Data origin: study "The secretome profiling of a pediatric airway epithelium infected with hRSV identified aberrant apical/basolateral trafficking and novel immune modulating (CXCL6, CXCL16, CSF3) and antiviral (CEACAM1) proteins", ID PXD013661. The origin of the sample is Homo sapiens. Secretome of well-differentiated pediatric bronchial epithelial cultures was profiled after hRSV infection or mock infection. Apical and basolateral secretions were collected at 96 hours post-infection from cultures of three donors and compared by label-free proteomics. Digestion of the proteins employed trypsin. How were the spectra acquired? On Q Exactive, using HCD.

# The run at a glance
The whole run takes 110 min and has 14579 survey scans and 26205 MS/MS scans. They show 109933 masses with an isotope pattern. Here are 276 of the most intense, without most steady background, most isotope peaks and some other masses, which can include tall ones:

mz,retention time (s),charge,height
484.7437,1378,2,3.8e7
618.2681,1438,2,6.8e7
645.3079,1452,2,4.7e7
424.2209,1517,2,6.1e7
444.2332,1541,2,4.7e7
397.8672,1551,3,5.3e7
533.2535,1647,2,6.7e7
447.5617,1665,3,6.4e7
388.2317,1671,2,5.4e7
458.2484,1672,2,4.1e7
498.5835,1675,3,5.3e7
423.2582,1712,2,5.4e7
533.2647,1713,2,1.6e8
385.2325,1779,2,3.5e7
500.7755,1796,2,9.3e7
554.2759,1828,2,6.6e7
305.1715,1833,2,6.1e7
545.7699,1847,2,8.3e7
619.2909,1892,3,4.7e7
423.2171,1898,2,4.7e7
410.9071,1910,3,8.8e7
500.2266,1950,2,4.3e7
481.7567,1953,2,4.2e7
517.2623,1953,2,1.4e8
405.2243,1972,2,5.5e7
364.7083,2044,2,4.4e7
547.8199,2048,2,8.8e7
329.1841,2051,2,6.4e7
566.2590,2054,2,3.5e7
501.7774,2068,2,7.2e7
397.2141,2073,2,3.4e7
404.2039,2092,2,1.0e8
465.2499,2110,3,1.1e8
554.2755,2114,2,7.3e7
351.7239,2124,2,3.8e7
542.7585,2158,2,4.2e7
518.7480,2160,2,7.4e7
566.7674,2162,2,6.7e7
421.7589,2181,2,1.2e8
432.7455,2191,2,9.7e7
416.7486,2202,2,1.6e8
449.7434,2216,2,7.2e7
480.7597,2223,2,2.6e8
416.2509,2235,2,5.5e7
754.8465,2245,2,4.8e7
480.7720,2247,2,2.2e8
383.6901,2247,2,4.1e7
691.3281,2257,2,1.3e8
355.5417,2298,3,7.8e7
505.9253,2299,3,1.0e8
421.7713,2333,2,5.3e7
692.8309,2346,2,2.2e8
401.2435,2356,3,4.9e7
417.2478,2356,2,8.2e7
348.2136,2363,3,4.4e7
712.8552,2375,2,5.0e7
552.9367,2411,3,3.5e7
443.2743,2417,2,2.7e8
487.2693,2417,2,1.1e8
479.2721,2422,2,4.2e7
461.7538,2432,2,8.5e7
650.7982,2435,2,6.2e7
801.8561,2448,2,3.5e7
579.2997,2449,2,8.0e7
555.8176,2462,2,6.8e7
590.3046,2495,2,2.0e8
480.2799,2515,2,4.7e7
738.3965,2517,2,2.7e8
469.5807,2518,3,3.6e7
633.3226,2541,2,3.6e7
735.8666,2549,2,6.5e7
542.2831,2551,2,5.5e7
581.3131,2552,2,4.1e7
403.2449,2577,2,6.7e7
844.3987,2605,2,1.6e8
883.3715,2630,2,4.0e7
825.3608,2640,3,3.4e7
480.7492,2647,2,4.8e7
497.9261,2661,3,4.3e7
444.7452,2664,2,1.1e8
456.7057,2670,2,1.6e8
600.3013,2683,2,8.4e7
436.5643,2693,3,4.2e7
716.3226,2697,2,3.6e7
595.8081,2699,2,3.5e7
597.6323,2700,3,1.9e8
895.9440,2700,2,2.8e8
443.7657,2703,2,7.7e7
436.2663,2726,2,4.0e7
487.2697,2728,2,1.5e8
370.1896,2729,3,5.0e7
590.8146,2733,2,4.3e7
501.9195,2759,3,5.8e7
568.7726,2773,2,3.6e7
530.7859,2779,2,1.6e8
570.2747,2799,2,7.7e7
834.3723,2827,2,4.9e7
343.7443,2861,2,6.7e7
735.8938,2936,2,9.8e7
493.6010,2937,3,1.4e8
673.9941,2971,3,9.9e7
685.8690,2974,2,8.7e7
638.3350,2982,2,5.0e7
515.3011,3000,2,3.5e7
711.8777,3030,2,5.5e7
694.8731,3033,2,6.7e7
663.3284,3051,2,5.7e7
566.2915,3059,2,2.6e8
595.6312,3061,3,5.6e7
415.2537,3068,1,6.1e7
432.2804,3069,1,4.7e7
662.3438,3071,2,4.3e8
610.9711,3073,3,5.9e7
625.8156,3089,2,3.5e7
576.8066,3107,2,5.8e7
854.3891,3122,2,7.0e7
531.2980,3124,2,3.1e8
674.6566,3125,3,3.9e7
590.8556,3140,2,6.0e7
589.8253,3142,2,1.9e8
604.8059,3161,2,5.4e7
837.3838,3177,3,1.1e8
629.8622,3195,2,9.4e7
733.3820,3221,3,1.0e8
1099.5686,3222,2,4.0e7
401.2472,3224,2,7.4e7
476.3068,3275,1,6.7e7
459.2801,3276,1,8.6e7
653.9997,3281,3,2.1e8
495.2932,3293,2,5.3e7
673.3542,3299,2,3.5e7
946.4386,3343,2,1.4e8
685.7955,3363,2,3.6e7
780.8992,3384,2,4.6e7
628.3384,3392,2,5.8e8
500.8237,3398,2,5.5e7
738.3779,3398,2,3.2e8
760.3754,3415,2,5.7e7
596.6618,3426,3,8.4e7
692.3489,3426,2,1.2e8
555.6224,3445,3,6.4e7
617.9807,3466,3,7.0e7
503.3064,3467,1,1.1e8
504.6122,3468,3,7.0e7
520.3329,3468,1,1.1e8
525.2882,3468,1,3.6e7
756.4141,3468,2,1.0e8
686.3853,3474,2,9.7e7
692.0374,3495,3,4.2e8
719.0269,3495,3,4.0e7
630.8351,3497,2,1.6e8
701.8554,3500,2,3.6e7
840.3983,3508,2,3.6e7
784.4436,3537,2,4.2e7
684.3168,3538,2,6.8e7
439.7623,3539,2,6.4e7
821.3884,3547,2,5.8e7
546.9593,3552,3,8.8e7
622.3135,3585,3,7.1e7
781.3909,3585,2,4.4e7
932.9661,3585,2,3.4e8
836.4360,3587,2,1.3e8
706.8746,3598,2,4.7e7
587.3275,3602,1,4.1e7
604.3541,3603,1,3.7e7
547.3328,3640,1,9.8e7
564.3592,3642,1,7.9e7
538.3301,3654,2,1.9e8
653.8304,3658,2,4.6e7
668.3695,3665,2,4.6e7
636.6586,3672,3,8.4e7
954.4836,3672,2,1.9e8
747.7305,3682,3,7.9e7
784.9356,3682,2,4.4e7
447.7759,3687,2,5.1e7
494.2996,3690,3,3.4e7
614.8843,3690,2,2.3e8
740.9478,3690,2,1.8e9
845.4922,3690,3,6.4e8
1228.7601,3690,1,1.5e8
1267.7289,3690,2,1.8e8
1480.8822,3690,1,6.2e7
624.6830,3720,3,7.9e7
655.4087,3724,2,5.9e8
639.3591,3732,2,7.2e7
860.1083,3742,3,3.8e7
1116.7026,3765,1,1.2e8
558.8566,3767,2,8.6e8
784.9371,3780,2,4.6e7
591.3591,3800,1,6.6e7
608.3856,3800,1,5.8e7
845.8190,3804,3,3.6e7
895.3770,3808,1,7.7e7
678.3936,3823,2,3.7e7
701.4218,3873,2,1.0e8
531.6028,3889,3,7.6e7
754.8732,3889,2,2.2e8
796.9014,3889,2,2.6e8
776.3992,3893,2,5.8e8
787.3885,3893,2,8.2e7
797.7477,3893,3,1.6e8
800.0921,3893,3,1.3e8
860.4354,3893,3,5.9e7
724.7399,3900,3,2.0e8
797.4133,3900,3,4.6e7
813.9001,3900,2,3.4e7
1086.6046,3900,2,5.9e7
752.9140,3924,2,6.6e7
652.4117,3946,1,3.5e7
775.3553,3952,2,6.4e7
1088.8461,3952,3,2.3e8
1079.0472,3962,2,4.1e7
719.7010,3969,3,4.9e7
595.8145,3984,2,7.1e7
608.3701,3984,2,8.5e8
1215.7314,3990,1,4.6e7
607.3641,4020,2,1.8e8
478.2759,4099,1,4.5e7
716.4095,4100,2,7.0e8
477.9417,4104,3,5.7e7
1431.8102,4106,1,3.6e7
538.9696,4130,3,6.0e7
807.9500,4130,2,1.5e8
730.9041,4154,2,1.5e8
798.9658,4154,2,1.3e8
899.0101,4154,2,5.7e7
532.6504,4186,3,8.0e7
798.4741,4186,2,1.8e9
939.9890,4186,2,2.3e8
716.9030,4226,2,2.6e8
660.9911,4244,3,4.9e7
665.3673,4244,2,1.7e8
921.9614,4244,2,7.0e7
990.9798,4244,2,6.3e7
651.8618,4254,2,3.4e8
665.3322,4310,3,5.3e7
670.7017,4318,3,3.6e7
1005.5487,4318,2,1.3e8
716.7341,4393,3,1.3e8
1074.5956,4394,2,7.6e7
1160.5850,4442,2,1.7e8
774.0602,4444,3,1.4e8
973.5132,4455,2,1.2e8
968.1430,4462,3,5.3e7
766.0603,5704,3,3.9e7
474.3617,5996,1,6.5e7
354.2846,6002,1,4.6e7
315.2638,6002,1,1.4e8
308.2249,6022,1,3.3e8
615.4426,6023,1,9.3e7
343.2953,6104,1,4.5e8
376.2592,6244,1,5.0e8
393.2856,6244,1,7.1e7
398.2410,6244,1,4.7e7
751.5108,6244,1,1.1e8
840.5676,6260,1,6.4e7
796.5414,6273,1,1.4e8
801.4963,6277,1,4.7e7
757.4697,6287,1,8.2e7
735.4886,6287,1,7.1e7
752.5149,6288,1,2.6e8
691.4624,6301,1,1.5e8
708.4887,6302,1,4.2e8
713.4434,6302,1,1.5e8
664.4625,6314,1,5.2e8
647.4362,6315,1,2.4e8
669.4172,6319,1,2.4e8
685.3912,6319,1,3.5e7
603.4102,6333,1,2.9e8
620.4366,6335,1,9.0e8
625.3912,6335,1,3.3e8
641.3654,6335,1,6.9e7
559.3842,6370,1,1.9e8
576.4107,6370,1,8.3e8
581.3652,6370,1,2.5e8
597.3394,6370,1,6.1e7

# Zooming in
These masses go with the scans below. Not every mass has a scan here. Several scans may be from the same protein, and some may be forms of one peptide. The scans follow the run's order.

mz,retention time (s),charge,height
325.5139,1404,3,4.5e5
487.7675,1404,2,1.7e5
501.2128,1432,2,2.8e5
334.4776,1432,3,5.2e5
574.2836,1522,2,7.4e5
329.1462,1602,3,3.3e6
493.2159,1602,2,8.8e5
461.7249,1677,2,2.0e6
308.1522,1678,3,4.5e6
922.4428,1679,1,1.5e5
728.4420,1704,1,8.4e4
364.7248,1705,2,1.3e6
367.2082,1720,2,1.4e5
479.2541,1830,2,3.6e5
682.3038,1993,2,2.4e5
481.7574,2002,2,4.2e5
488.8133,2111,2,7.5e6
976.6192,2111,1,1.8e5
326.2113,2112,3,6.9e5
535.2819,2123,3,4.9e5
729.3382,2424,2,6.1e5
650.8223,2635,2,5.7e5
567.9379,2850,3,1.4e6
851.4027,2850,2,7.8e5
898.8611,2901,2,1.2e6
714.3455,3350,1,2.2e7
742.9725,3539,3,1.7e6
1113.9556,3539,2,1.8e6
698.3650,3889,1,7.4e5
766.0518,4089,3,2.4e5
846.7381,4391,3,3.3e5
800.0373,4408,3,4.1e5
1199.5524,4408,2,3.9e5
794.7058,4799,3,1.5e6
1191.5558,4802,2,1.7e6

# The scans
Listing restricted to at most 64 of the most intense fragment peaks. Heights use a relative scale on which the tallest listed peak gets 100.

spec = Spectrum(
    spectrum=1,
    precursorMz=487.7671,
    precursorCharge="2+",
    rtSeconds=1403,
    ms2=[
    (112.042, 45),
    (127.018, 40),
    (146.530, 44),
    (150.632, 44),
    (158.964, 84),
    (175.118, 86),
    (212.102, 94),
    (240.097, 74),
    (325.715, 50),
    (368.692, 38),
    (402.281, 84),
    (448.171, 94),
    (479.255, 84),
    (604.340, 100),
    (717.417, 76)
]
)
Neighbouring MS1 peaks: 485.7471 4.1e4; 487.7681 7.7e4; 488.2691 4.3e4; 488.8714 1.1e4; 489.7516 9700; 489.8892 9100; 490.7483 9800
Best hit: QELSDKVR
Assignment confidence: 99%
Other possibilities: none found
Protein: Laminin subunit alpha-3 (LAMA3, Q16787)
Peak labels: 175.118 -> y1 +R, 402.281 -> y3 +KV, 604.340 -> y5 +SD, 717.417 -> y6 +L, 240.097 -> b2-H2O, 479.255 -> precursor-NH3²⁺

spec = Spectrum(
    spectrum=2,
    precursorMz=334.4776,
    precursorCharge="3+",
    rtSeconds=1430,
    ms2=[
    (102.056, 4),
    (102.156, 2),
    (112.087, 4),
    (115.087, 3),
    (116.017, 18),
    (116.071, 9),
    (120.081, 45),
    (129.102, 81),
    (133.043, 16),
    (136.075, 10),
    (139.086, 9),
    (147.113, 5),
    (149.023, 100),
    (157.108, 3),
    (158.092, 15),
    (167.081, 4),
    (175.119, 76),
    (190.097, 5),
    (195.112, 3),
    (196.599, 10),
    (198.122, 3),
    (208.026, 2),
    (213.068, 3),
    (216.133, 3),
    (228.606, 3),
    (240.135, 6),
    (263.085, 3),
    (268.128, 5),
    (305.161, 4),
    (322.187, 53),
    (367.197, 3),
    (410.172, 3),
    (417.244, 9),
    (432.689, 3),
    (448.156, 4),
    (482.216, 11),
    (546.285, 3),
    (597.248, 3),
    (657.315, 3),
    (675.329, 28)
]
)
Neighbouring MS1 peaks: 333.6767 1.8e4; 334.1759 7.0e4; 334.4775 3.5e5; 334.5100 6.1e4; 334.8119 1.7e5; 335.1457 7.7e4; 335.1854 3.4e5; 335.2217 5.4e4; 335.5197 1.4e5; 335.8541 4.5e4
Best hit: M[Oxidation]KEDC[Carbamidomethyl]FR
Assignment confidence: 95%
Other possibilities: none found
Protein: Dipeptidyl peptidase 1 (CTSC, P53634)
Peak labels: 175.119 -> y1 +R, 322.187 -> y2 +F, 482.216 -> y3 +C[Carbamidomethyl], 597.248 -> y4 +D, 157.108 -> y1-H2O, 158.092 -> y1-NH3, 305.161 -> y2-NH3, 102.056 -> imm. E, 112.087 -> imm. R-NH3, 120.081 -> imm. F, 133.043 -> imm. C(cam)

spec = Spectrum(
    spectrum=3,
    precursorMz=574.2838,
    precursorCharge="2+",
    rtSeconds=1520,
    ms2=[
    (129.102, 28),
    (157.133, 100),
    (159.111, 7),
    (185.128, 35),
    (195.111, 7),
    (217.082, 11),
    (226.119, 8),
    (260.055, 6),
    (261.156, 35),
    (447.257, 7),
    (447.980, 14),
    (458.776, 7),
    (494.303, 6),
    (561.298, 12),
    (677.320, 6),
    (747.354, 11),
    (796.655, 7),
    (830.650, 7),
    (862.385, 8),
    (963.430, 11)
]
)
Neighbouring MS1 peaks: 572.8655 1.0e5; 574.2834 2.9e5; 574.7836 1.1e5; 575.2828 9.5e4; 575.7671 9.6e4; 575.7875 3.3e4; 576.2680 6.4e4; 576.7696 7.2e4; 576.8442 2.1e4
Best hit: ALTDADNSVNK
Assignment confidence: 99%
Other possibilities: none found
Protein: Laminin subunit alpha-3 (LAMA3, Q16787)
Peak labels: 261.156 -> y2 +NK, 447.257 -> y4 +SV, 561.298 -> y5 +N, 747.354 -> y7 +AD, 862.385 -> y8 +D, 963.430 -> y9 +T, 185.128 -> b2 +AL, 129.102 -> y1-H2O, 157.133 -> a2, 217.082 -> int. TD

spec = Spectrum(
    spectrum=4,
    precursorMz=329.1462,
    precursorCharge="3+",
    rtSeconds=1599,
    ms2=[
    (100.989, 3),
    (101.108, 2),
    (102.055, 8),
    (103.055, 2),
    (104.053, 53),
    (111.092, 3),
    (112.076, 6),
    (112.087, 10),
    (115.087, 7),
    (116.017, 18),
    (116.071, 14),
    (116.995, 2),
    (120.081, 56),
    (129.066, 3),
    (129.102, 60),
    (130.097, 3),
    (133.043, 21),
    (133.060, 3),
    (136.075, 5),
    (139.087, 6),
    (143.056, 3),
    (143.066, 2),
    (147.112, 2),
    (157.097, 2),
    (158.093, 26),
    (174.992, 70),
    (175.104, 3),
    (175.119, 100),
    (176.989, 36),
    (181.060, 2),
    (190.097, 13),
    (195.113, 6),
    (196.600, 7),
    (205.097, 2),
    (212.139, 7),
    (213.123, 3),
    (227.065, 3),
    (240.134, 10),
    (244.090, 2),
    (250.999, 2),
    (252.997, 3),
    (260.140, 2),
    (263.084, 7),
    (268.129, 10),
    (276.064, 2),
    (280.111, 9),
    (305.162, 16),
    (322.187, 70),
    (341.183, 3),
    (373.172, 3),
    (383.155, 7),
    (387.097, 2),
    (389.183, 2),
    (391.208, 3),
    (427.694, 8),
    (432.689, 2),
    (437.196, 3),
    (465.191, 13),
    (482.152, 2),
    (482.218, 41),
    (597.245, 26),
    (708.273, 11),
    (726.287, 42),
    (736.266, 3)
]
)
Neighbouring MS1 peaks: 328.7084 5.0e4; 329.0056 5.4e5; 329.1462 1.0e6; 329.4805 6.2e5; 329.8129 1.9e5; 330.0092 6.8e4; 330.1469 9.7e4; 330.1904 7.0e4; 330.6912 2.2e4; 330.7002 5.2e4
Against scan 2, the neutral mass is about 15.99 Da lighter. Recurring here: scan 2's y1, y2, y3 and y4.
Best hit: MKEDC[Carbamidomethyl]FR
Assignment confidence: 99%
Other possibilities: none found
Protein: Dipeptidyl peptidase 1 (CTSC, P53634)
Peak labels: 175.119 -> y1 +R, 322.187 -> y2 +F, 482.218 -> y3 +C[Carbamidomethyl], 597.245 -> y4 +D, 726.287 -> y5 +E, 427.694 -> y6²⁺ +K, 260.140 -> b2 +MK, 389.183 -> b3 +E, 158.093 -> y1-NH3, 305.162 -> y2-NH3, 465.191 -> y3-NH3, 708.273 -> y5-H2O, 276.064 -> int. DC[Carbamidomethyl], 373.172 -> int. KED, 101.108 -> imm. K, 102.055 -> imm. E, 104.053 -> imm. M, 112.087 -> imm. R-NH3, 120.081 -> imm. F, 133.043 -> imm. C(cam)

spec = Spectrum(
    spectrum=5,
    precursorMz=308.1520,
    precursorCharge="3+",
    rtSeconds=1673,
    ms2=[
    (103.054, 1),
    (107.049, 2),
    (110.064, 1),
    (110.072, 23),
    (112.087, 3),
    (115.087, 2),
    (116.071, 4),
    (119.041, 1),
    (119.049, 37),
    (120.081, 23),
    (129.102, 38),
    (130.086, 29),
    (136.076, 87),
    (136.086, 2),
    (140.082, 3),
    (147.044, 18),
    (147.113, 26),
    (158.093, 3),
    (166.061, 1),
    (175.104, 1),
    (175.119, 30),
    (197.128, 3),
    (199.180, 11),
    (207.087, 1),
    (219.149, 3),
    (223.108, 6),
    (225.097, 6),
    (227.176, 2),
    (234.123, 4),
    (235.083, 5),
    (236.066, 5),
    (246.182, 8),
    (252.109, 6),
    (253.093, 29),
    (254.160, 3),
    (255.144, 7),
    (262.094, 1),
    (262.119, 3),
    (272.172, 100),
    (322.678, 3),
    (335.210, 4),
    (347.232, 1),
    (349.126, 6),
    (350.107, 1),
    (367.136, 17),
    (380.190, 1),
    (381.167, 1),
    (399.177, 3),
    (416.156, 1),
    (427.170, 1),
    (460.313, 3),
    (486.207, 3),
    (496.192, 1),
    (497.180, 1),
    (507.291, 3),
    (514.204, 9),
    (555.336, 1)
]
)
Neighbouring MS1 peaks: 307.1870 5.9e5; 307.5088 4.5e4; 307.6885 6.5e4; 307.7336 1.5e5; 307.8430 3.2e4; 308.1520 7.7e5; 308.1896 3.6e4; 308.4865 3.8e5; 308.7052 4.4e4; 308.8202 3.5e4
Best hit: YDHNFVK
Assignment confidence: 99%
Other possibilities: none found
Protein: Dipeptidyl peptidase 1 (CTSC, P53634)
Peak labels: 147.113 -> y1 +K, 246.182 -> y2 +V, 197.128 -> y3²⁺ +F, 507.291 -> y4 +N, 322.678 -> y5²⁺ +H, 380.190 -> y6²⁺ +D, 416.156 -> b3 +YDH, 129.102 -> y1-H2O, 130.086 -> y1-NH3, 367.136 -> int. DHN, 399.177 -> int. HNF, 514.204 -> int. DHNF, 110.072 -> imm. H, 120.081 -> imm. F, 136.076 -> imm. Y

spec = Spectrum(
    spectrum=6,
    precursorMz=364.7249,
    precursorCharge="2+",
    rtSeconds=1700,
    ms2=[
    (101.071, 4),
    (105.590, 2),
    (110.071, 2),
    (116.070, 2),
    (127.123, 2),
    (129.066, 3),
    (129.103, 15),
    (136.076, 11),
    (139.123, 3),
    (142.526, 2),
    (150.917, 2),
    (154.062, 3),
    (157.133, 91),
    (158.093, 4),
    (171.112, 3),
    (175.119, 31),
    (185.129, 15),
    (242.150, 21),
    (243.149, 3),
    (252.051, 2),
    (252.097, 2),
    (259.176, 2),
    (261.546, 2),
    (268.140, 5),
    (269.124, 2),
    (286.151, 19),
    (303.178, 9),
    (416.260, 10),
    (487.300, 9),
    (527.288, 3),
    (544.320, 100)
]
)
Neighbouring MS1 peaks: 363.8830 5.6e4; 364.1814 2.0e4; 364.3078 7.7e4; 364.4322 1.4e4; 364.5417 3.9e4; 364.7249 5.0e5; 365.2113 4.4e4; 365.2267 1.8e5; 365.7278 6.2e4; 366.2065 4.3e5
Best hit: ALGAIQR
Assignment confidence: 99%
Other possibilities: none found
Protein: Laminin subunit alpha-3 (LAMA3, Q16787)
Peak labels: 175.119 -> y1 +R, 303.178 -> y2 +Q, 416.260 -> y3 +I, 487.300 -> y4 +A, 544.320 -> y5 +G, 185.129 -> b2 +AL, 242.150 -> b3 +G, 158.093 -> y1-NH3, 286.151 -> y2-NH3, 527.288 -> y5-NH3, 157.133 -> a2, 129.066 -> int. GA, 171.112 -> int. LG, 101.071 -> imm. Q

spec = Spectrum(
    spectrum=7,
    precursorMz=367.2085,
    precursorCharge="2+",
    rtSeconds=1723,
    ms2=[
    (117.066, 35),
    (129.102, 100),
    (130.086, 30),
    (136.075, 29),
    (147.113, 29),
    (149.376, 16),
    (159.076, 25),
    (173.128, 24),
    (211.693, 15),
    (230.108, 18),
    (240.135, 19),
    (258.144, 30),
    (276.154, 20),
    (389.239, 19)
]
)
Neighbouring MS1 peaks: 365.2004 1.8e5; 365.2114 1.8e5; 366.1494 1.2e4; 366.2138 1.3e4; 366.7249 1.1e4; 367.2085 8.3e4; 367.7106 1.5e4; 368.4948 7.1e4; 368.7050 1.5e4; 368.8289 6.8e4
Best hit: TGVSLEK
Assignment confidence: 75%
Other possibilities: SAVLSEK (15%)
Different peptides fit this precursor.
Protein: DENN domain-containing protein 5A (DENND5A, Q6IQ26), if the peptide is right
Peak labels (top candidate): 147.113 -> y1 +K, 276.154 -> y2 +E, 389.239 -> y3 +L, 159.076 -> b2 +TG, 258.144 -> b3 +V, 129.102 -> y1-H2O, 130.086 -> y1-NH3, 240.135 -> b3-H2O

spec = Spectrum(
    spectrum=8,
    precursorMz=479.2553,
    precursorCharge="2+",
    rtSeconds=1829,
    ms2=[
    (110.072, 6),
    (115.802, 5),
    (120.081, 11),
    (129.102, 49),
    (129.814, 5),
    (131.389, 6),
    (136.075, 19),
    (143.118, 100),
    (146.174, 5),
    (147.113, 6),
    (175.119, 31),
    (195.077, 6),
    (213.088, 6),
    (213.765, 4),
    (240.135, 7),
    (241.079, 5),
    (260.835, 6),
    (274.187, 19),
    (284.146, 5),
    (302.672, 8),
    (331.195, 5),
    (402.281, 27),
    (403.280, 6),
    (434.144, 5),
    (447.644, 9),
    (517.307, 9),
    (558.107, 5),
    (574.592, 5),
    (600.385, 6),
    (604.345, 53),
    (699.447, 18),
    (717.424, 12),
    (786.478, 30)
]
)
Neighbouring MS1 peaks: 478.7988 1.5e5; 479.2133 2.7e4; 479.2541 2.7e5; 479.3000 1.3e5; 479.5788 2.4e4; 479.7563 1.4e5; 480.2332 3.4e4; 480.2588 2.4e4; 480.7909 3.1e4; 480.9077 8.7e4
Compared with scan 1, this peptide measures about 17.02 Da lighter. The peaks in common include that scan's y1, y3, y5 and y6.
Best hit: [Gln->pyro-Glu]-QELSDKVR
Assignment confidence: 99%
Other possibilities: none found
Protein: Laminin subunit alpha-3 (LAMA3, Q16787)
Peak labels: 175.119 -> y1 +R, 274.187 -> y2 +V, 402.281 -> y3 +K, 517.307 -> y4 +D, 604.345 -> y5 +S, 302.672 -> y5²⁺, 717.424 -> y6 +L, 241.079 -> b2 +[Gln->pyro-Glu]-QE, 213.088 -> a2

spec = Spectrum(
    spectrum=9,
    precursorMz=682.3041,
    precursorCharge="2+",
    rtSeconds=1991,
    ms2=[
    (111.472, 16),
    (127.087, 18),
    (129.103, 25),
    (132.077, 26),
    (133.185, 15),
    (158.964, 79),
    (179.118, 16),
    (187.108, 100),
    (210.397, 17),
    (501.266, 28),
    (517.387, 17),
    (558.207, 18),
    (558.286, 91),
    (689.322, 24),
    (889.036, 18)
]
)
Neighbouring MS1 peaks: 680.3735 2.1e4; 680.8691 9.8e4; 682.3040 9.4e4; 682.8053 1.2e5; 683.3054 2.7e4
Best hit: DVNC[Carbamidomethyl]SVMGPQEK
Assignment confidence: 90%
Other possibilities: none found
Protein: Dipeptidyl peptidase 1 (CTSC, P53634)
Peak labels: 501.266 -> y4, 558.286 -> y5 +G, 689.322 -> y6 +M, 129.103 -> y1-H2O, 558.207 -> b5-H2O, 187.108 -> a2

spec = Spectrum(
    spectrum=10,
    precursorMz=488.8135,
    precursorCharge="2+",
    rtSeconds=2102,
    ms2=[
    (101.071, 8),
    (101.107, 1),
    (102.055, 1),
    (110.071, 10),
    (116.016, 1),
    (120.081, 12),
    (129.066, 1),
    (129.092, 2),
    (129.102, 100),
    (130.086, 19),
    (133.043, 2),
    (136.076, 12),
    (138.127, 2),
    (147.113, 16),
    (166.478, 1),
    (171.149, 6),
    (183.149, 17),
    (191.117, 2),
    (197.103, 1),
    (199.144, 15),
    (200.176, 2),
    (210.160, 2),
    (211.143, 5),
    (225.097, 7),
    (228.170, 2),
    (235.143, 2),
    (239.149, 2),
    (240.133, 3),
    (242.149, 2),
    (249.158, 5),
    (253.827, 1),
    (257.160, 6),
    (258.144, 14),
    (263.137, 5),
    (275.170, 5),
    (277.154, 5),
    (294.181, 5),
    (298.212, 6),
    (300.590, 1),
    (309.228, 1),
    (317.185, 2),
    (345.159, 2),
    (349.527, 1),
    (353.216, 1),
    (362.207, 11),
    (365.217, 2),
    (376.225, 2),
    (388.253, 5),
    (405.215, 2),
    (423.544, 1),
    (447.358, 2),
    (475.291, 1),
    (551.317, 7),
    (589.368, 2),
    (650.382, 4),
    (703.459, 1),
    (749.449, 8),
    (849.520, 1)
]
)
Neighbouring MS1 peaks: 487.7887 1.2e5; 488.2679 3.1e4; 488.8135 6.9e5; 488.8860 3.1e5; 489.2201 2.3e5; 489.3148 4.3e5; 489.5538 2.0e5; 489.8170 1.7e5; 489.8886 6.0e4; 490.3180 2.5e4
Best hit: KVVVYLQK
Assignment confidence: 99%
Other possibilities: none found
Protein: Dipeptidyl peptidase 1 (CTSC, P53634)
Peak labels: 147.113 -> y1 +K, 275.170 -> y2 +Q, 388.253 -> y3 +L, 551.317 -> y4 +Y, 650.382 -> y5 +V, 749.449 -> y6 +V, 228.170 -> b2 +KV, 589.368 -> b5 +VVY, 129.102 -> y1-H2O, 130.086 -> y1-NH3, 257.160 -> y2-H2O, 258.144 -> y2-NH3, 317.185 -> y5-NH3²⁺, 210.160 -> b2-H2O, 211.143 -> b2-NH3, 309.228 -> b3-H2O, 101.107 -> a1, 200.176 -> a2, 298.212 -> int. VVV, 362.207 -> int. VVY, 405.215 -> int. YLQ, 475.291 -> int. VVYL, 101.071 -> imm. Q, 136.076 -> imm. Y

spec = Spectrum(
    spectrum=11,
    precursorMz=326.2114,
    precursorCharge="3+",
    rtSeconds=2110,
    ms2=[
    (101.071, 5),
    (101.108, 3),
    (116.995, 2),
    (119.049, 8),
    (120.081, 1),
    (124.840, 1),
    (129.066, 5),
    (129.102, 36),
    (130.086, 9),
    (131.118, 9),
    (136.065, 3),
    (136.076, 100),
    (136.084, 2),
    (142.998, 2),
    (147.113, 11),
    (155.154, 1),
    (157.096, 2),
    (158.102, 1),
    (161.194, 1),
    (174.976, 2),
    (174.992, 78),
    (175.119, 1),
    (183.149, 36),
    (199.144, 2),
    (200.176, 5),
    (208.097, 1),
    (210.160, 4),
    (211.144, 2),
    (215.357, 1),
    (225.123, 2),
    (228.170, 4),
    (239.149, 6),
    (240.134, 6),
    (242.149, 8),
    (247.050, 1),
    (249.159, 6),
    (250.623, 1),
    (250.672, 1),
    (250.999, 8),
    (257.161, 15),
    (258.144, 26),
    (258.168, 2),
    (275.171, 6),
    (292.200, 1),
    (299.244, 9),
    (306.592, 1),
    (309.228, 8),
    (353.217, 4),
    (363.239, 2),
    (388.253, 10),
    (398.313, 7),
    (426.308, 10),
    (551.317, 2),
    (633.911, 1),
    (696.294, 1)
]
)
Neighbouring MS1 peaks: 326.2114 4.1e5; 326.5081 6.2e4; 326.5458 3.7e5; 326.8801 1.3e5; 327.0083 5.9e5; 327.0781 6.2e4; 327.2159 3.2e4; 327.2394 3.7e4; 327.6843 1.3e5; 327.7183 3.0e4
The same neutral mass as scan 10, at another charge and at about the same time. Shared peaks include that scan's b2, y1, y2, y3 and y4.
Best hit: KVVVYLQK
Assignment confidence: 99%
Other possibilities: none found
Protein: Dipeptidyl peptidase 1 (CTSC, P53634)
Peak labels: 147.113 -> y1 +K, 275.171 -> y2 +Q, 388.253 -> y3 +L, 551.317 -> y4 +Y, 228.170 -> b2 +KV, 426.308 -> b4 +VV, 129.102 -> y1-H2O, 130.086 -> y1-NH3, 257.161 -> y2-H2O, 258.144 -> y2-NH3, 210.160 -> b2-H2O, 211.144 -> b2-NH3, 309.228 -> b3-H2O, 101.108 -> a1, 200.176 -> a2, 299.244 -> a3, 398.313 -> a4, 199.144 -> int. VV, 242.149 -> int. LQ, 101.071 -> imm. Q, 136.076 -> imm. Y

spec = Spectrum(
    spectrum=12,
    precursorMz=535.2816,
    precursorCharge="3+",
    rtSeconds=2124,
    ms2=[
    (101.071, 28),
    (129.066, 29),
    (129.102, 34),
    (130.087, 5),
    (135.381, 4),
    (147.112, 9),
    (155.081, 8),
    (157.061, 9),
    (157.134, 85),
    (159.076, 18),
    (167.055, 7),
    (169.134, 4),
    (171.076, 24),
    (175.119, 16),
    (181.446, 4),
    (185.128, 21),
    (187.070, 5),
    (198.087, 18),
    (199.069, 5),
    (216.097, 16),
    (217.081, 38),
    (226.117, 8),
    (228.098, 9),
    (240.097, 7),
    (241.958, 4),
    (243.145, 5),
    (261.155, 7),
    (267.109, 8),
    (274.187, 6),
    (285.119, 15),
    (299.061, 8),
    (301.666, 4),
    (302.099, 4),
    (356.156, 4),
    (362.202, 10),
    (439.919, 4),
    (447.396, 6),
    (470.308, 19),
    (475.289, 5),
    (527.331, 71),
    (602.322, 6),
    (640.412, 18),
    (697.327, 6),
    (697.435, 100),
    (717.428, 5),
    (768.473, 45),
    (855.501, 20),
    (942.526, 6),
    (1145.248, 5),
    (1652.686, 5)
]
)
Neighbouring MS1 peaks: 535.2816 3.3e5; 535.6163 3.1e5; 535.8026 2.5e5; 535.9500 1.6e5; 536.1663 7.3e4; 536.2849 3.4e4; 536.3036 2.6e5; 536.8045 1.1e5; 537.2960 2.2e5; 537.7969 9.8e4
Best hit: ALTDADNSVNKLTNK
Assignment confidence: 99%
Other possibilities: none found
Protein: Laminin subunit alpha-3 (LAMA3, Q16787)
Peak labels: 147.112 -> y1 +K, 261.155 -> y2 +N, 362.202 -> y3 +T, 475.289 -> y4 +L, 717.428 -> y6 +NK, 602.322 -> y11²⁺, 185.128 -> b2 +AL, 129.102 -> y1-H2O, 130.087 -> y1-NH3, 243.145 -> y2-H2O, 157.134 -> a2

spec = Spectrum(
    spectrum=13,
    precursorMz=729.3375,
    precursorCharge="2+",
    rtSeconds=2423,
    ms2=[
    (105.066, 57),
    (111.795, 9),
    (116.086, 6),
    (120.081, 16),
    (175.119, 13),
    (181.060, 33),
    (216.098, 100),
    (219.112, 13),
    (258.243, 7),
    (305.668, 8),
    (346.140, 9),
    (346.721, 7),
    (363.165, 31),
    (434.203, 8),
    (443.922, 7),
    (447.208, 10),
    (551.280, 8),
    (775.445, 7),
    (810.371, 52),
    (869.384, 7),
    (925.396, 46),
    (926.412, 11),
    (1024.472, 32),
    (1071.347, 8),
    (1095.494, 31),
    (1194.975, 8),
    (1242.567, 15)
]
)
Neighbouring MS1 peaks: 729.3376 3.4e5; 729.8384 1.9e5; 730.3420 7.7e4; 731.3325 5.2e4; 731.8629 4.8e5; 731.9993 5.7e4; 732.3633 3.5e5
Best hit: SQFAVDMQTTSSR
Assignment confidence: 99%
Other possibilities: none found
Protein: Laminin subunit alpha-3 (LAMA3, Q16787)
Peak labels: 175.119 -> y1 +R, 551.280 -> y5, 810.371 -> y7 +MQ, 925.396 -> y8 +D, 1024.472 -> y9 +V, 1095.494 -> y10 +A, 1242.567 -> y11 +F, 216.098 -> b2 +SQ, 363.165 -> b3 +F, 434.203 -> b4 +A, 346.140 -> b3-NH3, 219.112 -> int. FA, 120.081 -> imm. F

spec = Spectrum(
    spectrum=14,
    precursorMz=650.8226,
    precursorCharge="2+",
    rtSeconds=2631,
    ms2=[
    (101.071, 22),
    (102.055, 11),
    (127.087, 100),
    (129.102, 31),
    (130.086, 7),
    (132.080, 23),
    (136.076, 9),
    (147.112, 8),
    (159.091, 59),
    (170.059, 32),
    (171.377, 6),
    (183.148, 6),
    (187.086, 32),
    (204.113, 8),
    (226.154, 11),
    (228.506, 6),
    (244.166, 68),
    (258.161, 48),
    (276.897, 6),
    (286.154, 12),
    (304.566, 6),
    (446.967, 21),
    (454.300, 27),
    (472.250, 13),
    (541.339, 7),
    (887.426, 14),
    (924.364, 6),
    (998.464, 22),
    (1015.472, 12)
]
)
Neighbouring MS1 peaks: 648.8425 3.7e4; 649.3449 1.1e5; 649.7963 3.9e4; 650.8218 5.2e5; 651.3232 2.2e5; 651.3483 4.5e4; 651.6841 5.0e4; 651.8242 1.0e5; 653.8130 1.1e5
Best hit: VWQDAC[Carbamidomethyl]SPLPK
Assignment confidence: 98%
Other possibilities: none found
Protein: Laminin subunit alpha-3 (LAMA3, Q16787)
Peak labels: 147.112 -> y1 +K, 244.166 -> y2 +P, 454.300 -> y4 +PL, 541.339 -> y5 +S, 887.426 -> y8 +DAC[Carbamidomethyl], 1015.472 -> y9 +Q, 286.154 -> b2 +VW, 129.102 -> y1-H2O, 130.086 -> y1-NH3, 226.154 -> y2-H2O, 998.464 -> y9-NH3, 258.161 -> a2, 101.071 -> imm. Q, 159.091 -> imm. W

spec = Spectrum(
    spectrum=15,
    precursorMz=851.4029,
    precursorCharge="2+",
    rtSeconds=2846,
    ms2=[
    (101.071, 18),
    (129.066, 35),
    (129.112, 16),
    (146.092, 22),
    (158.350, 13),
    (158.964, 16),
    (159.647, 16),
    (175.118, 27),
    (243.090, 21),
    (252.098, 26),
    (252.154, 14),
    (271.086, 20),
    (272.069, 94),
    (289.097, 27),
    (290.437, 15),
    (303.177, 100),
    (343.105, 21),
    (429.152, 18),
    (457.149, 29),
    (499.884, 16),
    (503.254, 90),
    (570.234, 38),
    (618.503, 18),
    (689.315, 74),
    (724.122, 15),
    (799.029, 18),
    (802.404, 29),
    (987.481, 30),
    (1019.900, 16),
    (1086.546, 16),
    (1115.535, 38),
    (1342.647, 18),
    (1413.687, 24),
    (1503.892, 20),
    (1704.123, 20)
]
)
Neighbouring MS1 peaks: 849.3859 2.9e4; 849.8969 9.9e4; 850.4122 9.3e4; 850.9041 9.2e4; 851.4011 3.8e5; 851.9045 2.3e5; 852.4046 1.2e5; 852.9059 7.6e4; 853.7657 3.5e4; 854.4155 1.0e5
Best hit: QC[Carbamidomethyl]ANLQNAIADAEQR
Assignment confidence: 99%
Other possibilities: none found
Protein: Keratin, type II cytoskeletal 5 (KRT5, P13647) (or a close relative), a common contaminant
Peak labels: 175.118 -> y1 +R, 303.177 -> y2 +Q, 503.254 -> y4 +AE, 689.315 -> y6 +AD, 802.404 -> y7 +I, 987.481 -> y9 +NA, 1115.535 -> y10 +Q, 1342.647 -> y12 +NL, 1413.687 -> y13 +A, 289.097 -> b2 +QC[Carbamidomethyl], 271.086 -> b2-H2O, 272.069 -> b2-NH3, 343.105 -> b3-NH3, 457.149 -> b4-NH3, 570.234 -> b5-NH3, 101.071 -> a1, 129.112 -> imm. R

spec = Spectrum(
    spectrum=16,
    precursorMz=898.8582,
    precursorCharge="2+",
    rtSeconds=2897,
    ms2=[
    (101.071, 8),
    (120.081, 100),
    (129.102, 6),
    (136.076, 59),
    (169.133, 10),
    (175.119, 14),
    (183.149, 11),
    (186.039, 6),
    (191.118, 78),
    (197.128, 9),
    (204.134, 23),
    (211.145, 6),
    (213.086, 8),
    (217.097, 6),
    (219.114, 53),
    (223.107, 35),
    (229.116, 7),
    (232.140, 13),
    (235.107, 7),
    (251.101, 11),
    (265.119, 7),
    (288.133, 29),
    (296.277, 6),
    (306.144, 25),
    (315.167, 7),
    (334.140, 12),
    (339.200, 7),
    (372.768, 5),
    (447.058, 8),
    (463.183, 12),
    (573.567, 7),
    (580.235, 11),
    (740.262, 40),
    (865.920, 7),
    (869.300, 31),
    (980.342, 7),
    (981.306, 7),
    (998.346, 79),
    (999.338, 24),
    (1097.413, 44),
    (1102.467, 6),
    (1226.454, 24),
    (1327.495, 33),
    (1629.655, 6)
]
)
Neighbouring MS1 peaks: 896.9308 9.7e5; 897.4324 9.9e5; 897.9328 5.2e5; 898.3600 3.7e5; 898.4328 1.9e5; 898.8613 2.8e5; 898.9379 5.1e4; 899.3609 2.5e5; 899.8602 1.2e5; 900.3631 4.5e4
Best hit: AFSYTEVEEC[Carbamidomethyl]GC[Carbamidomethyl]MGR isolated at M+1
Assignment confidence: 90%
Other possibilities: none found
Protein: Mucin-5AC (MUC5AC, P98088)
Peak labels: 175.119 -> y1 +R, 232.140 -> y2 +G, 580.235 -> y5 +GC[Carbamidomethyl]M, 740.262 -> y6 +C[Carbamidomethyl], 869.300 -> y7 +E, 998.346 -> y8 +E, 1097.413 -> y9 +V, 1226.454 -> y10 +E, 1327.495 -> y11 +T, 219.114 -> b2 +AF, 306.144 -> b3 +S, 980.342 -> y8-H2O, 288.133 -> b3-H2O, 191.118 -> a2, 217.097 -> int. FS-H2O, 223.107 -> int. SY-CO, 229.116 -> int. EV, 235.107 -> int. FS, 251.101 -> int. SY, 265.119 -> int. YT, 120.081 -> imm. F, 136.076 -> imm. Y

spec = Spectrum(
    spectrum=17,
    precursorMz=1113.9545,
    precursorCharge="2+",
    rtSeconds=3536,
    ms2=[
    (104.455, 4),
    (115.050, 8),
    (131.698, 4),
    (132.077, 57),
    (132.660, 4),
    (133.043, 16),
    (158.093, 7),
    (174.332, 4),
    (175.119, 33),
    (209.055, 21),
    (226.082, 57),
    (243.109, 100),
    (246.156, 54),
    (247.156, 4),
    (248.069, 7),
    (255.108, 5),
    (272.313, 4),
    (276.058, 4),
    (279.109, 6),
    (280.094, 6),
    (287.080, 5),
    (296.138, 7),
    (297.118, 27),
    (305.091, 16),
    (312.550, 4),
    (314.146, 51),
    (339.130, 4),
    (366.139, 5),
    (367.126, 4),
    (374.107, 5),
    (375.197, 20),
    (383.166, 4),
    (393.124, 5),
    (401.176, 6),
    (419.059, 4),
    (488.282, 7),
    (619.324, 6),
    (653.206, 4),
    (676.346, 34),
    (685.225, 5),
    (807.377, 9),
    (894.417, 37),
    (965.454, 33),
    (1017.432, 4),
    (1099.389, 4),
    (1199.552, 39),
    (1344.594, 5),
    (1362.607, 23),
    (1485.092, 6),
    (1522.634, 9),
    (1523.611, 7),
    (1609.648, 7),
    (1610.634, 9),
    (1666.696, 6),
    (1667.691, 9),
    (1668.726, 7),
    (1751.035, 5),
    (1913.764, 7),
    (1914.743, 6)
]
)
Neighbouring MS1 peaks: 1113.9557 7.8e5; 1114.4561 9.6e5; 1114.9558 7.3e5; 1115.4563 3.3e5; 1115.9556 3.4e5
Best hit: NQASC[Carbamidomethyl]GSC[Carbamidomethyl]YSFASMGMLEAR
Assignment confidence: 99%
Other possibilities: none found
Protein: Dipeptidyl peptidase 1 (CTSC, P53634)
Peak labels: 175.119 -> y1 +R, 246.156 -> y2 +A, 375.197 -> y3 +E, 488.282 -> y4 +L, 619.324 -> y5 +M, 676.346 -> y6 +G, 807.377 -> y7 +M, 894.417 -> y8 +S, 965.454 -> y9 +A, 1199.552 -> y11 +SF, 1362.607 -> y12 +Y, 1522.634 -> y13 +C[Carbamidomethyl], 1666.696 -> y15 +GS, 1913.764 -> y17 +SC[Carbamidomethyl], 243.109 -> b2 +NQ, 314.146 -> b3 +A, 401.176 -> b4 +S, 158.093 -> y1-NH3, 1344.594 -> y12-H2O, 226.082 -> b2-NH3, 296.138 -> b3-H2O, 297.118 -> b3-NH3, 383.166 -> b4-H2O, 248.069 -> int. SC[Carbamidomethyl], 287.080 -> int. SC[Carbamidomethyl]G-H2O, 305.091 -> int. SC[Carbamidomethyl]G, 133.043 -> imm. C(cam), 1667.691 -> y15+i

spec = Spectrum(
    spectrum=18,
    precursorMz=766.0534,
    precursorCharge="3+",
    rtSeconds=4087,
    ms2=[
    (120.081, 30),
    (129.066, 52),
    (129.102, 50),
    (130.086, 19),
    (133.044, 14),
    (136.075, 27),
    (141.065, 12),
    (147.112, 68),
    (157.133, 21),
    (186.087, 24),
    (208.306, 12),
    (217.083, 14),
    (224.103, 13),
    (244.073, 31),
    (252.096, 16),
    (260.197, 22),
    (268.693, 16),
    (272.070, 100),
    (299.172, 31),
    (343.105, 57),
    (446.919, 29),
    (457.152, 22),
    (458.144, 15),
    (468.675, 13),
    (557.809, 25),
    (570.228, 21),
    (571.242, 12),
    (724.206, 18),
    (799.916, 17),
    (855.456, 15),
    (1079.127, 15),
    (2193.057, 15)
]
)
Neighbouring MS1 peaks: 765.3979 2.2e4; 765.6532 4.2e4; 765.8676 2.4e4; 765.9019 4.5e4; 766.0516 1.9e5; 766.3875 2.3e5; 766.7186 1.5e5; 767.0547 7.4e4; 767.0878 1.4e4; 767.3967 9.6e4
Best hit: [Gln->pyro-Glu]-QC[Carbamidomethyl]ANLQNAIADAEQRGELALK
Assignment confidence: 90%
Other possibilities: none found
Protein: Keratin, type II cytoskeletal 5 (KRT5, P13647) (or a close relative), a common contaminant
Peak labels: 147.112 -> y1 +K, 260.197 -> y2 +L, 557.809 -> y10²⁺, 799.916 -> y15²⁺, 272.070 -> b2 +[Gln->pyro-Glu]-QC[Carbamidomethyl], 343.105 -> b3 +A, 457.152 -> b4 +N, 570.228 -> b5 +L, 129.102 -> y1-H2O, 130.086 -> y1-NH3, 855.456 -> y16-NH3²⁺, 244.073 -> a2, 186.087 -> int. AN, 299.172 -> int. ANL, 133.044 -> imm. C(cam)

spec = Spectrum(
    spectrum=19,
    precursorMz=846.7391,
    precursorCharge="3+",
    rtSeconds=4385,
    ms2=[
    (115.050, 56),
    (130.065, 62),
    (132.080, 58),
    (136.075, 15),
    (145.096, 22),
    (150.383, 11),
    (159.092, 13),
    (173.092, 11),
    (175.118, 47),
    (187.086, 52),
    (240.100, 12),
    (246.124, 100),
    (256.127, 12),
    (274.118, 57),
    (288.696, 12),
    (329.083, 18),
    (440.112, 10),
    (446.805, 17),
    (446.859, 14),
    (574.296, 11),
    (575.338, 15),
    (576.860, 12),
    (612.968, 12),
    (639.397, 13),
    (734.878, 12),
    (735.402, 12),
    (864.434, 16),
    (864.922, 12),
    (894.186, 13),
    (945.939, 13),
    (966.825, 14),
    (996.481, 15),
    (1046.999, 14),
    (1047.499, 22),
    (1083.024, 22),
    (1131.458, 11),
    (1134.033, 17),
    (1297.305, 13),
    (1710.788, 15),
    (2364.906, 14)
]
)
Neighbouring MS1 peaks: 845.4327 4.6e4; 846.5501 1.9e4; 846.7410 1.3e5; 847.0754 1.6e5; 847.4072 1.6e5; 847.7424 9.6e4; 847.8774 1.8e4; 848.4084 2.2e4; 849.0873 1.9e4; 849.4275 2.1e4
Best hit: SWTATTYMEYETLTLGDMIRR
Assignment confidence: 90%
Other possibilities: none found
Protein: Dipeptidyl peptidase 1 (CTSC, P53634)
Peak labels: 175.118 -> y1 +R, 575.338 -> y4 +MIR, 864.434 -> y14²⁺, 945.939 -> y15²⁺ +Y, 996.481 -> y16²⁺ +T, 1046.999 -> y17²⁺ +T, 274.118 -> b2 +SW, 1710.788 -> y14-NH3, 246.124 -> a2, 136.075 -> imm. Y, 159.092 -> imm. W, 1047.499 -> y17²⁺+i

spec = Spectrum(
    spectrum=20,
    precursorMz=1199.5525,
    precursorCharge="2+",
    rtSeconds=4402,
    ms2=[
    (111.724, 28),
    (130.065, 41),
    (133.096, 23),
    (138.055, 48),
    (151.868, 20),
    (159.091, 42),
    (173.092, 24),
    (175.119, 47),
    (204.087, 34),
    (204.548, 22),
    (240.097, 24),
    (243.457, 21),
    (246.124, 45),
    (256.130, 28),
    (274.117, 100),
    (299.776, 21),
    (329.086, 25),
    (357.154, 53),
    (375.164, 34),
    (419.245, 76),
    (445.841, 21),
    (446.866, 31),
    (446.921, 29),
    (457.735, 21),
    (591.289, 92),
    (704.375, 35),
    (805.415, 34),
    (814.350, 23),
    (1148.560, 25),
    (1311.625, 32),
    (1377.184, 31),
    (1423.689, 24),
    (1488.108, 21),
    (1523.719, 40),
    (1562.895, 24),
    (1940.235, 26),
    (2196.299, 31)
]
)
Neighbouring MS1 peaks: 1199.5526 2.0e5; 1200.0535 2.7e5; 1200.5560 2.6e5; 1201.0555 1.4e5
Best hit: SWTATTYM[Oxidation]EYETLTLGDMIR
Assignment confidence: 90%
Other possibilities: none found
Protein: Dipeptidyl peptidase 1 (CTSC, P53634)
Peak labels: 175.119 -> y1 +R, 419.245 -> y3 +MI, 591.289 -> y5 +GD, 704.375 -> y6 +L, 805.415 -> y7 +T, 274.117 -> b2 +SW, 375.164 -> b3 +T, 1423.689 -> y12-NH3, 357.154 -> b3-H2O, 246.124 -> a2, 173.092 -> int. TA, 159.091 -> imm. W

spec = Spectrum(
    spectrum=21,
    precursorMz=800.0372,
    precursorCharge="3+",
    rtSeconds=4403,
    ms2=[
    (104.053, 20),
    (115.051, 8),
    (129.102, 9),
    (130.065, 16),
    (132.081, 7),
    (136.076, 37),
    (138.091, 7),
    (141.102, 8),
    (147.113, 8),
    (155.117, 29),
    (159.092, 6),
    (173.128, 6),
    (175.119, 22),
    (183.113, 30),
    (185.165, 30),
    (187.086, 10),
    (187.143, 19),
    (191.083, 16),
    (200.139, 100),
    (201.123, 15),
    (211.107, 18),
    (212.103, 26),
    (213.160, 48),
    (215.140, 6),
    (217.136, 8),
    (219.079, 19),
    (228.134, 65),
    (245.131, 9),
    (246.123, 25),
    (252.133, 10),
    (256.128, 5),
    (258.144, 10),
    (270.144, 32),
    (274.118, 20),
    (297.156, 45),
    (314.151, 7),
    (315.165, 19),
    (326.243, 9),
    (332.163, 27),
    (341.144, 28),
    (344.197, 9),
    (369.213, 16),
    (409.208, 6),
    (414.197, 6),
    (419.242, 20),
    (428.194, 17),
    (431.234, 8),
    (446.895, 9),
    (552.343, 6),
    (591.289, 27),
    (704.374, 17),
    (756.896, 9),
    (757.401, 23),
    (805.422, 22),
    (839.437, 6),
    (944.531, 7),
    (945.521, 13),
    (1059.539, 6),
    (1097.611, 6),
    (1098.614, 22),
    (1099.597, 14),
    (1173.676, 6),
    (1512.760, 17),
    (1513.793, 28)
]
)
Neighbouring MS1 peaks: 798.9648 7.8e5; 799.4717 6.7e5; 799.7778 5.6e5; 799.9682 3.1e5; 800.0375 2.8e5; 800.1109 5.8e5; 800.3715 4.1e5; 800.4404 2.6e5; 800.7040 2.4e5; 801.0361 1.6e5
The same neutral mass as scan 20, at another charge and at about the same time. Recurring here: scan 20's b2, y1, y3, y5, y6 and y7.
Best hit: SWTATTYM[Oxidation]EYETLTLGDMIR
Assignment confidence: 90%
Other possibilities: none found
Protein: Dipeptidyl peptidase 1 (CTSC, P53634)
Peak labels: 175.119 -> y1 +R, 419.242 -> y3 +MI, 591.289 -> y5 +GD, 704.374 -> y6 +L, 805.422 -> y7 +T, 274.118 -> b2 +SW, 428.194 -> b4-H2O, 246.123 -> a2, 104.053 -> imm. M, 136.076 -> imm. Y, 159.092 -> imm. W

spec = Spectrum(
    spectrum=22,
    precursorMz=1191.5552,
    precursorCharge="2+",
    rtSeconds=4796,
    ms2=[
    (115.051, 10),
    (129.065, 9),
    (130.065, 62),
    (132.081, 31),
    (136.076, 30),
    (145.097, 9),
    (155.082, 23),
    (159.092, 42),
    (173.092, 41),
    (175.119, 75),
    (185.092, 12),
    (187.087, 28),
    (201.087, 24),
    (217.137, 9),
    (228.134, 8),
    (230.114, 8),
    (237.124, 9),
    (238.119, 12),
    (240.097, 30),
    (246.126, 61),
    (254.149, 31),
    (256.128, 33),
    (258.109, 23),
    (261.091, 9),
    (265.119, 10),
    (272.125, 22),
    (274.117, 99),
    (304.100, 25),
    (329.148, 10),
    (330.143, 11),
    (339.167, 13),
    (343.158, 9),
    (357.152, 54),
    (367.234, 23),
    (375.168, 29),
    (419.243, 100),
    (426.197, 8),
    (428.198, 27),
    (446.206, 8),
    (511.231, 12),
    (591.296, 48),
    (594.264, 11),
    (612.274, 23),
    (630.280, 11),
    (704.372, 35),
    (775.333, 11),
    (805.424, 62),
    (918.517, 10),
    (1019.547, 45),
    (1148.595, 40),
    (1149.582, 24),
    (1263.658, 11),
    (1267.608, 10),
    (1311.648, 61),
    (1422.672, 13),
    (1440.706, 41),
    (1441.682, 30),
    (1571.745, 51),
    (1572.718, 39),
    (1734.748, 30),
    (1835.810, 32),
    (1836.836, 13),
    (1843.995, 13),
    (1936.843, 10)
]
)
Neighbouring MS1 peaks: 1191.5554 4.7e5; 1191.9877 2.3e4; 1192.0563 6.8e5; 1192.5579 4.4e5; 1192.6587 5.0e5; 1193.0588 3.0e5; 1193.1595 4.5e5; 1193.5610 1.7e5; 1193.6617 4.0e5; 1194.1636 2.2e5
Relative to scan 21, this peptide measures about 15.99 Da lighter. Shared peaks include that scan's b2, y1, y3, y5, y6 and y7.
Best hit: SWTATTYMEYETLTLGDMIR
Assignment confidence: 99%
Other possibilities: none found
Protein: Dipeptidyl peptidase 1 (CTSC, P53634)
Peak labels: 175.119 -> y1 +R, 419.243 -> y3 +MI, 591.296 -> y5 +GD, 704.372 -> y6 +L, 805.424 -> y7 +T, 918.517 -> y8 +L, 1019.547 -> y9 +T, 1148.595 -> y10 +E, 1311.648 -> y11 +Y, 1440.706 -> y12 +E, 1571.745 -> y13 +M, 274.117 -> b2 +SW, 375.168 -> b3 +T, 446.206 -> b4 +A, 1422.672 -> y12-H2O, 357.152 -> b3-H2O, 428.198 -> b4-H2O, 630.280 -> b6-H2O, 246.126 -> a2, 145.097 -> int. TA-CO, 155.082 -> int. TA-H2O, 173.092 -> int. TA, 237.124 -> int. TY-CO, 261.091 -> int. ME, 265.119 -> int. TY, 136.076 -> imm. Y, 159.092 -> imm. W

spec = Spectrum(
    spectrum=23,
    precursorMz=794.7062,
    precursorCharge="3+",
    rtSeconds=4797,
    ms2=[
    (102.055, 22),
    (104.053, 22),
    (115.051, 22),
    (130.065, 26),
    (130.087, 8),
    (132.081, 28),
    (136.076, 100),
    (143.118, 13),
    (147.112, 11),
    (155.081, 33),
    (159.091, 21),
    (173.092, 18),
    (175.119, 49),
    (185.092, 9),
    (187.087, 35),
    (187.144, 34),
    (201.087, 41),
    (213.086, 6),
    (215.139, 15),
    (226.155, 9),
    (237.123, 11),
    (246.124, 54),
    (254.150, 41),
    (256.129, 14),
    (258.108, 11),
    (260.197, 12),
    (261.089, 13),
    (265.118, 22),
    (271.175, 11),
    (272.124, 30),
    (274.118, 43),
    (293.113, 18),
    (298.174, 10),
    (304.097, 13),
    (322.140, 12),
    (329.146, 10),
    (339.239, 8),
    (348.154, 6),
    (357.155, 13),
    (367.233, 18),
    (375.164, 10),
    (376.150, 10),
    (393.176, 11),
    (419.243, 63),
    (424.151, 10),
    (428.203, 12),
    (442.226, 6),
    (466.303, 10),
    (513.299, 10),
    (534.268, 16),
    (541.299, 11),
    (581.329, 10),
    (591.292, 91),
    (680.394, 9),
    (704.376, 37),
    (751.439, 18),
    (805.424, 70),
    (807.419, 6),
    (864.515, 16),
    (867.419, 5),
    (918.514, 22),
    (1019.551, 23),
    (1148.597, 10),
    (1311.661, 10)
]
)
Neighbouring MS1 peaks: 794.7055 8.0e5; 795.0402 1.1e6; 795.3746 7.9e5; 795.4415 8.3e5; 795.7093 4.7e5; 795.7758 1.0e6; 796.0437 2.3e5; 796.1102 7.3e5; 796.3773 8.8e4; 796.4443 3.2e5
Same neutral mass as scan 22, in a different charge state and at about the same time. The peaks in common include that scan's y3, y5, y6, y7, y8, y9, y10 and y11.
Best hit: SWTATTYMEYETLTLGDMIR
Assignment confidence: 99%
Other possibilities: none found
Protein: Dipeptidyl peptidase 1 (CTSC, P53634)
Peak labels: 175.119 -> y1 +R, 419.243 -> y3 +MI, 534.268 -> y4 +D, 591.292 -> y5 +G, 704.376 -> y6 +L, 805.424 -> y7 +T, 918.514 -> y8 +L, 1019.551 -> y9 +T, 1148.597 -> y10 +E, 1311.661 -> y11 +Y, 274.118 -> b2 +SW, 375.164 -> b3 +T, 271.175 -> y2-NH3, 357.155 -> b3-H2O, 246.124 -> a2, 155.081 -> int. TA-H2O, 173.092 -> int. TA, 187.144 -> int. TL-CO, 215.139 -> int. TL, 237.123 -> int. TY-CO, 261.089 -> int. ME, 265.118 -> int. TY, 293.113 -> int. EY, 304.097 -> int. GDM, 424.151 -> int. YME, 102.055 -> imm. E, 104.053 -> imm. M, 136.076 -> imm. Y, 159.091 -> imm. W

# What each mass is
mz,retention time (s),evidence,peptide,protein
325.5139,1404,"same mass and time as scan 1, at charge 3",QELSDKVR,LAMA3
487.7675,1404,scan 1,QELSDKVR,LAMA3
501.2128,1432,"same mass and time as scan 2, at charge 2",M[Oxidation]KEDC[Carbamidomethyl]FR,CTSC
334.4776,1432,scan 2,M[Oxidation]KEDC[Carbamidomethyl]FR,CTSC
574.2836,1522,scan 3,ALTDADNSVNK,LAMA3
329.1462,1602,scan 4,MKEDC[Carbamidomethyl]FR,CTSC
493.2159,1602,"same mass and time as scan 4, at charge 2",MKEDC[Carbamidomethyl]FR,CTSC
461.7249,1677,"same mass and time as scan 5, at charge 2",YDHNFVK,CTSC
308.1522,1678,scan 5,YDHNFVK,CTSC
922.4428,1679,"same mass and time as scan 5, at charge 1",YDHNFVK,CTSC
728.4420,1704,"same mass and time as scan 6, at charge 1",ALGAIQR,LAMA3
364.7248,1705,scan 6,ALGAIQR,LAMA3
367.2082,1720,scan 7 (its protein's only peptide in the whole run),TGVSLEK (uncertain),"DENND5A, if the peptide is right (rests on one peptide)"
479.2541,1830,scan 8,[Gln->pyro-Glu]-QELSDKVR,LAMA3
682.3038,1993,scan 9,DVNC[Carbamidomethyl]SVMGPQEK,CTSC
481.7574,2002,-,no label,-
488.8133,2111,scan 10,KVVVYLQK,CTSC
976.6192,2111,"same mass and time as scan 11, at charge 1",KVVVYLQK,CTSC
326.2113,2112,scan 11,KVVVYLQK,CTSC
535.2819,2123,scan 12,ALTDADNSVNKLTNK,LAMA3
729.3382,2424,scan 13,SQFAVDMQTTSSR,LAMA3
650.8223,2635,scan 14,VWQDAC[Carbamidomethyl]SPLPK,LAMA3
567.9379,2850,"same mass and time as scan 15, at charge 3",QC[Carbamidomethyl]ANLQNAIADAEQR,"KRT5 (or a close relative), a contaminant"
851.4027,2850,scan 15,QC[Carbamidomethyl]ANLQNAIADAEQR,"KRT5 (or a close relative), a contaminant"
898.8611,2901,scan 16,AFSYTEVEEC[Carbamidomethyl]GC[Carbamidomethyl]MGR isolated at M+1,MUC5AC
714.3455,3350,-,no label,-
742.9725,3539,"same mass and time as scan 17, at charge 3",NQASC[Carbamidomethyl]GSC[Carbamidomethyl]YSFASMGMLEAR,CTSC
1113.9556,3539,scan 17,NQASC[Carbamidomethyl]GSC[Carbamidomethyl]YSFASMGMLEAR,CTSC
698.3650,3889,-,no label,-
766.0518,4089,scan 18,[Gln->pyro-Glu]-QC[Carbamidomethyl]ANLQNAIADAEQRGELALK,"KRT5 (or a close relative), a contaminant"
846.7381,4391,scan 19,SWTATTYMEYETLTLGDMIRR,CTSC
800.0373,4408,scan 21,SWTATTYM[Oxidation]EYETLTLGDMIR,CTSC
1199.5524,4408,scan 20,SWTATTYM[Oxidation]EYETLTLGDMIR,CTSC
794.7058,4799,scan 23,SWTATTYMEYETLTLGDMIR,CTSC
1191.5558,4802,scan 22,SWTATTYMEYETLTLGDMIR,CTSC

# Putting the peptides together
- Scans 1, 3, 6, 8, 12, 13 and 14: 6 peptides of Laminin subunit alpha-3 (LAMA3, Q16787). These scans cover residues 2062-2068, 2120-2127, 2331-2345, 2969-2979 and 3010-3022 of its 3333 residues.
- Scans 2, 4, 5, 9, 10, 11, 17, 19, 20, 21, 22 and 23: 7 peptides of Dipeptidyl peptidase 1 (CTSC, P53634). These scans cover residues 51-70, 170-176, 184-204, 251-270 and 333-339 of its 463 residues.
- Scans 15 and 18: 2 peptides of Keratin, type II cytoskeletal 5 (KRT5, P13647), a common contaminant. These scans cover residues 406-426 of its 590 residues.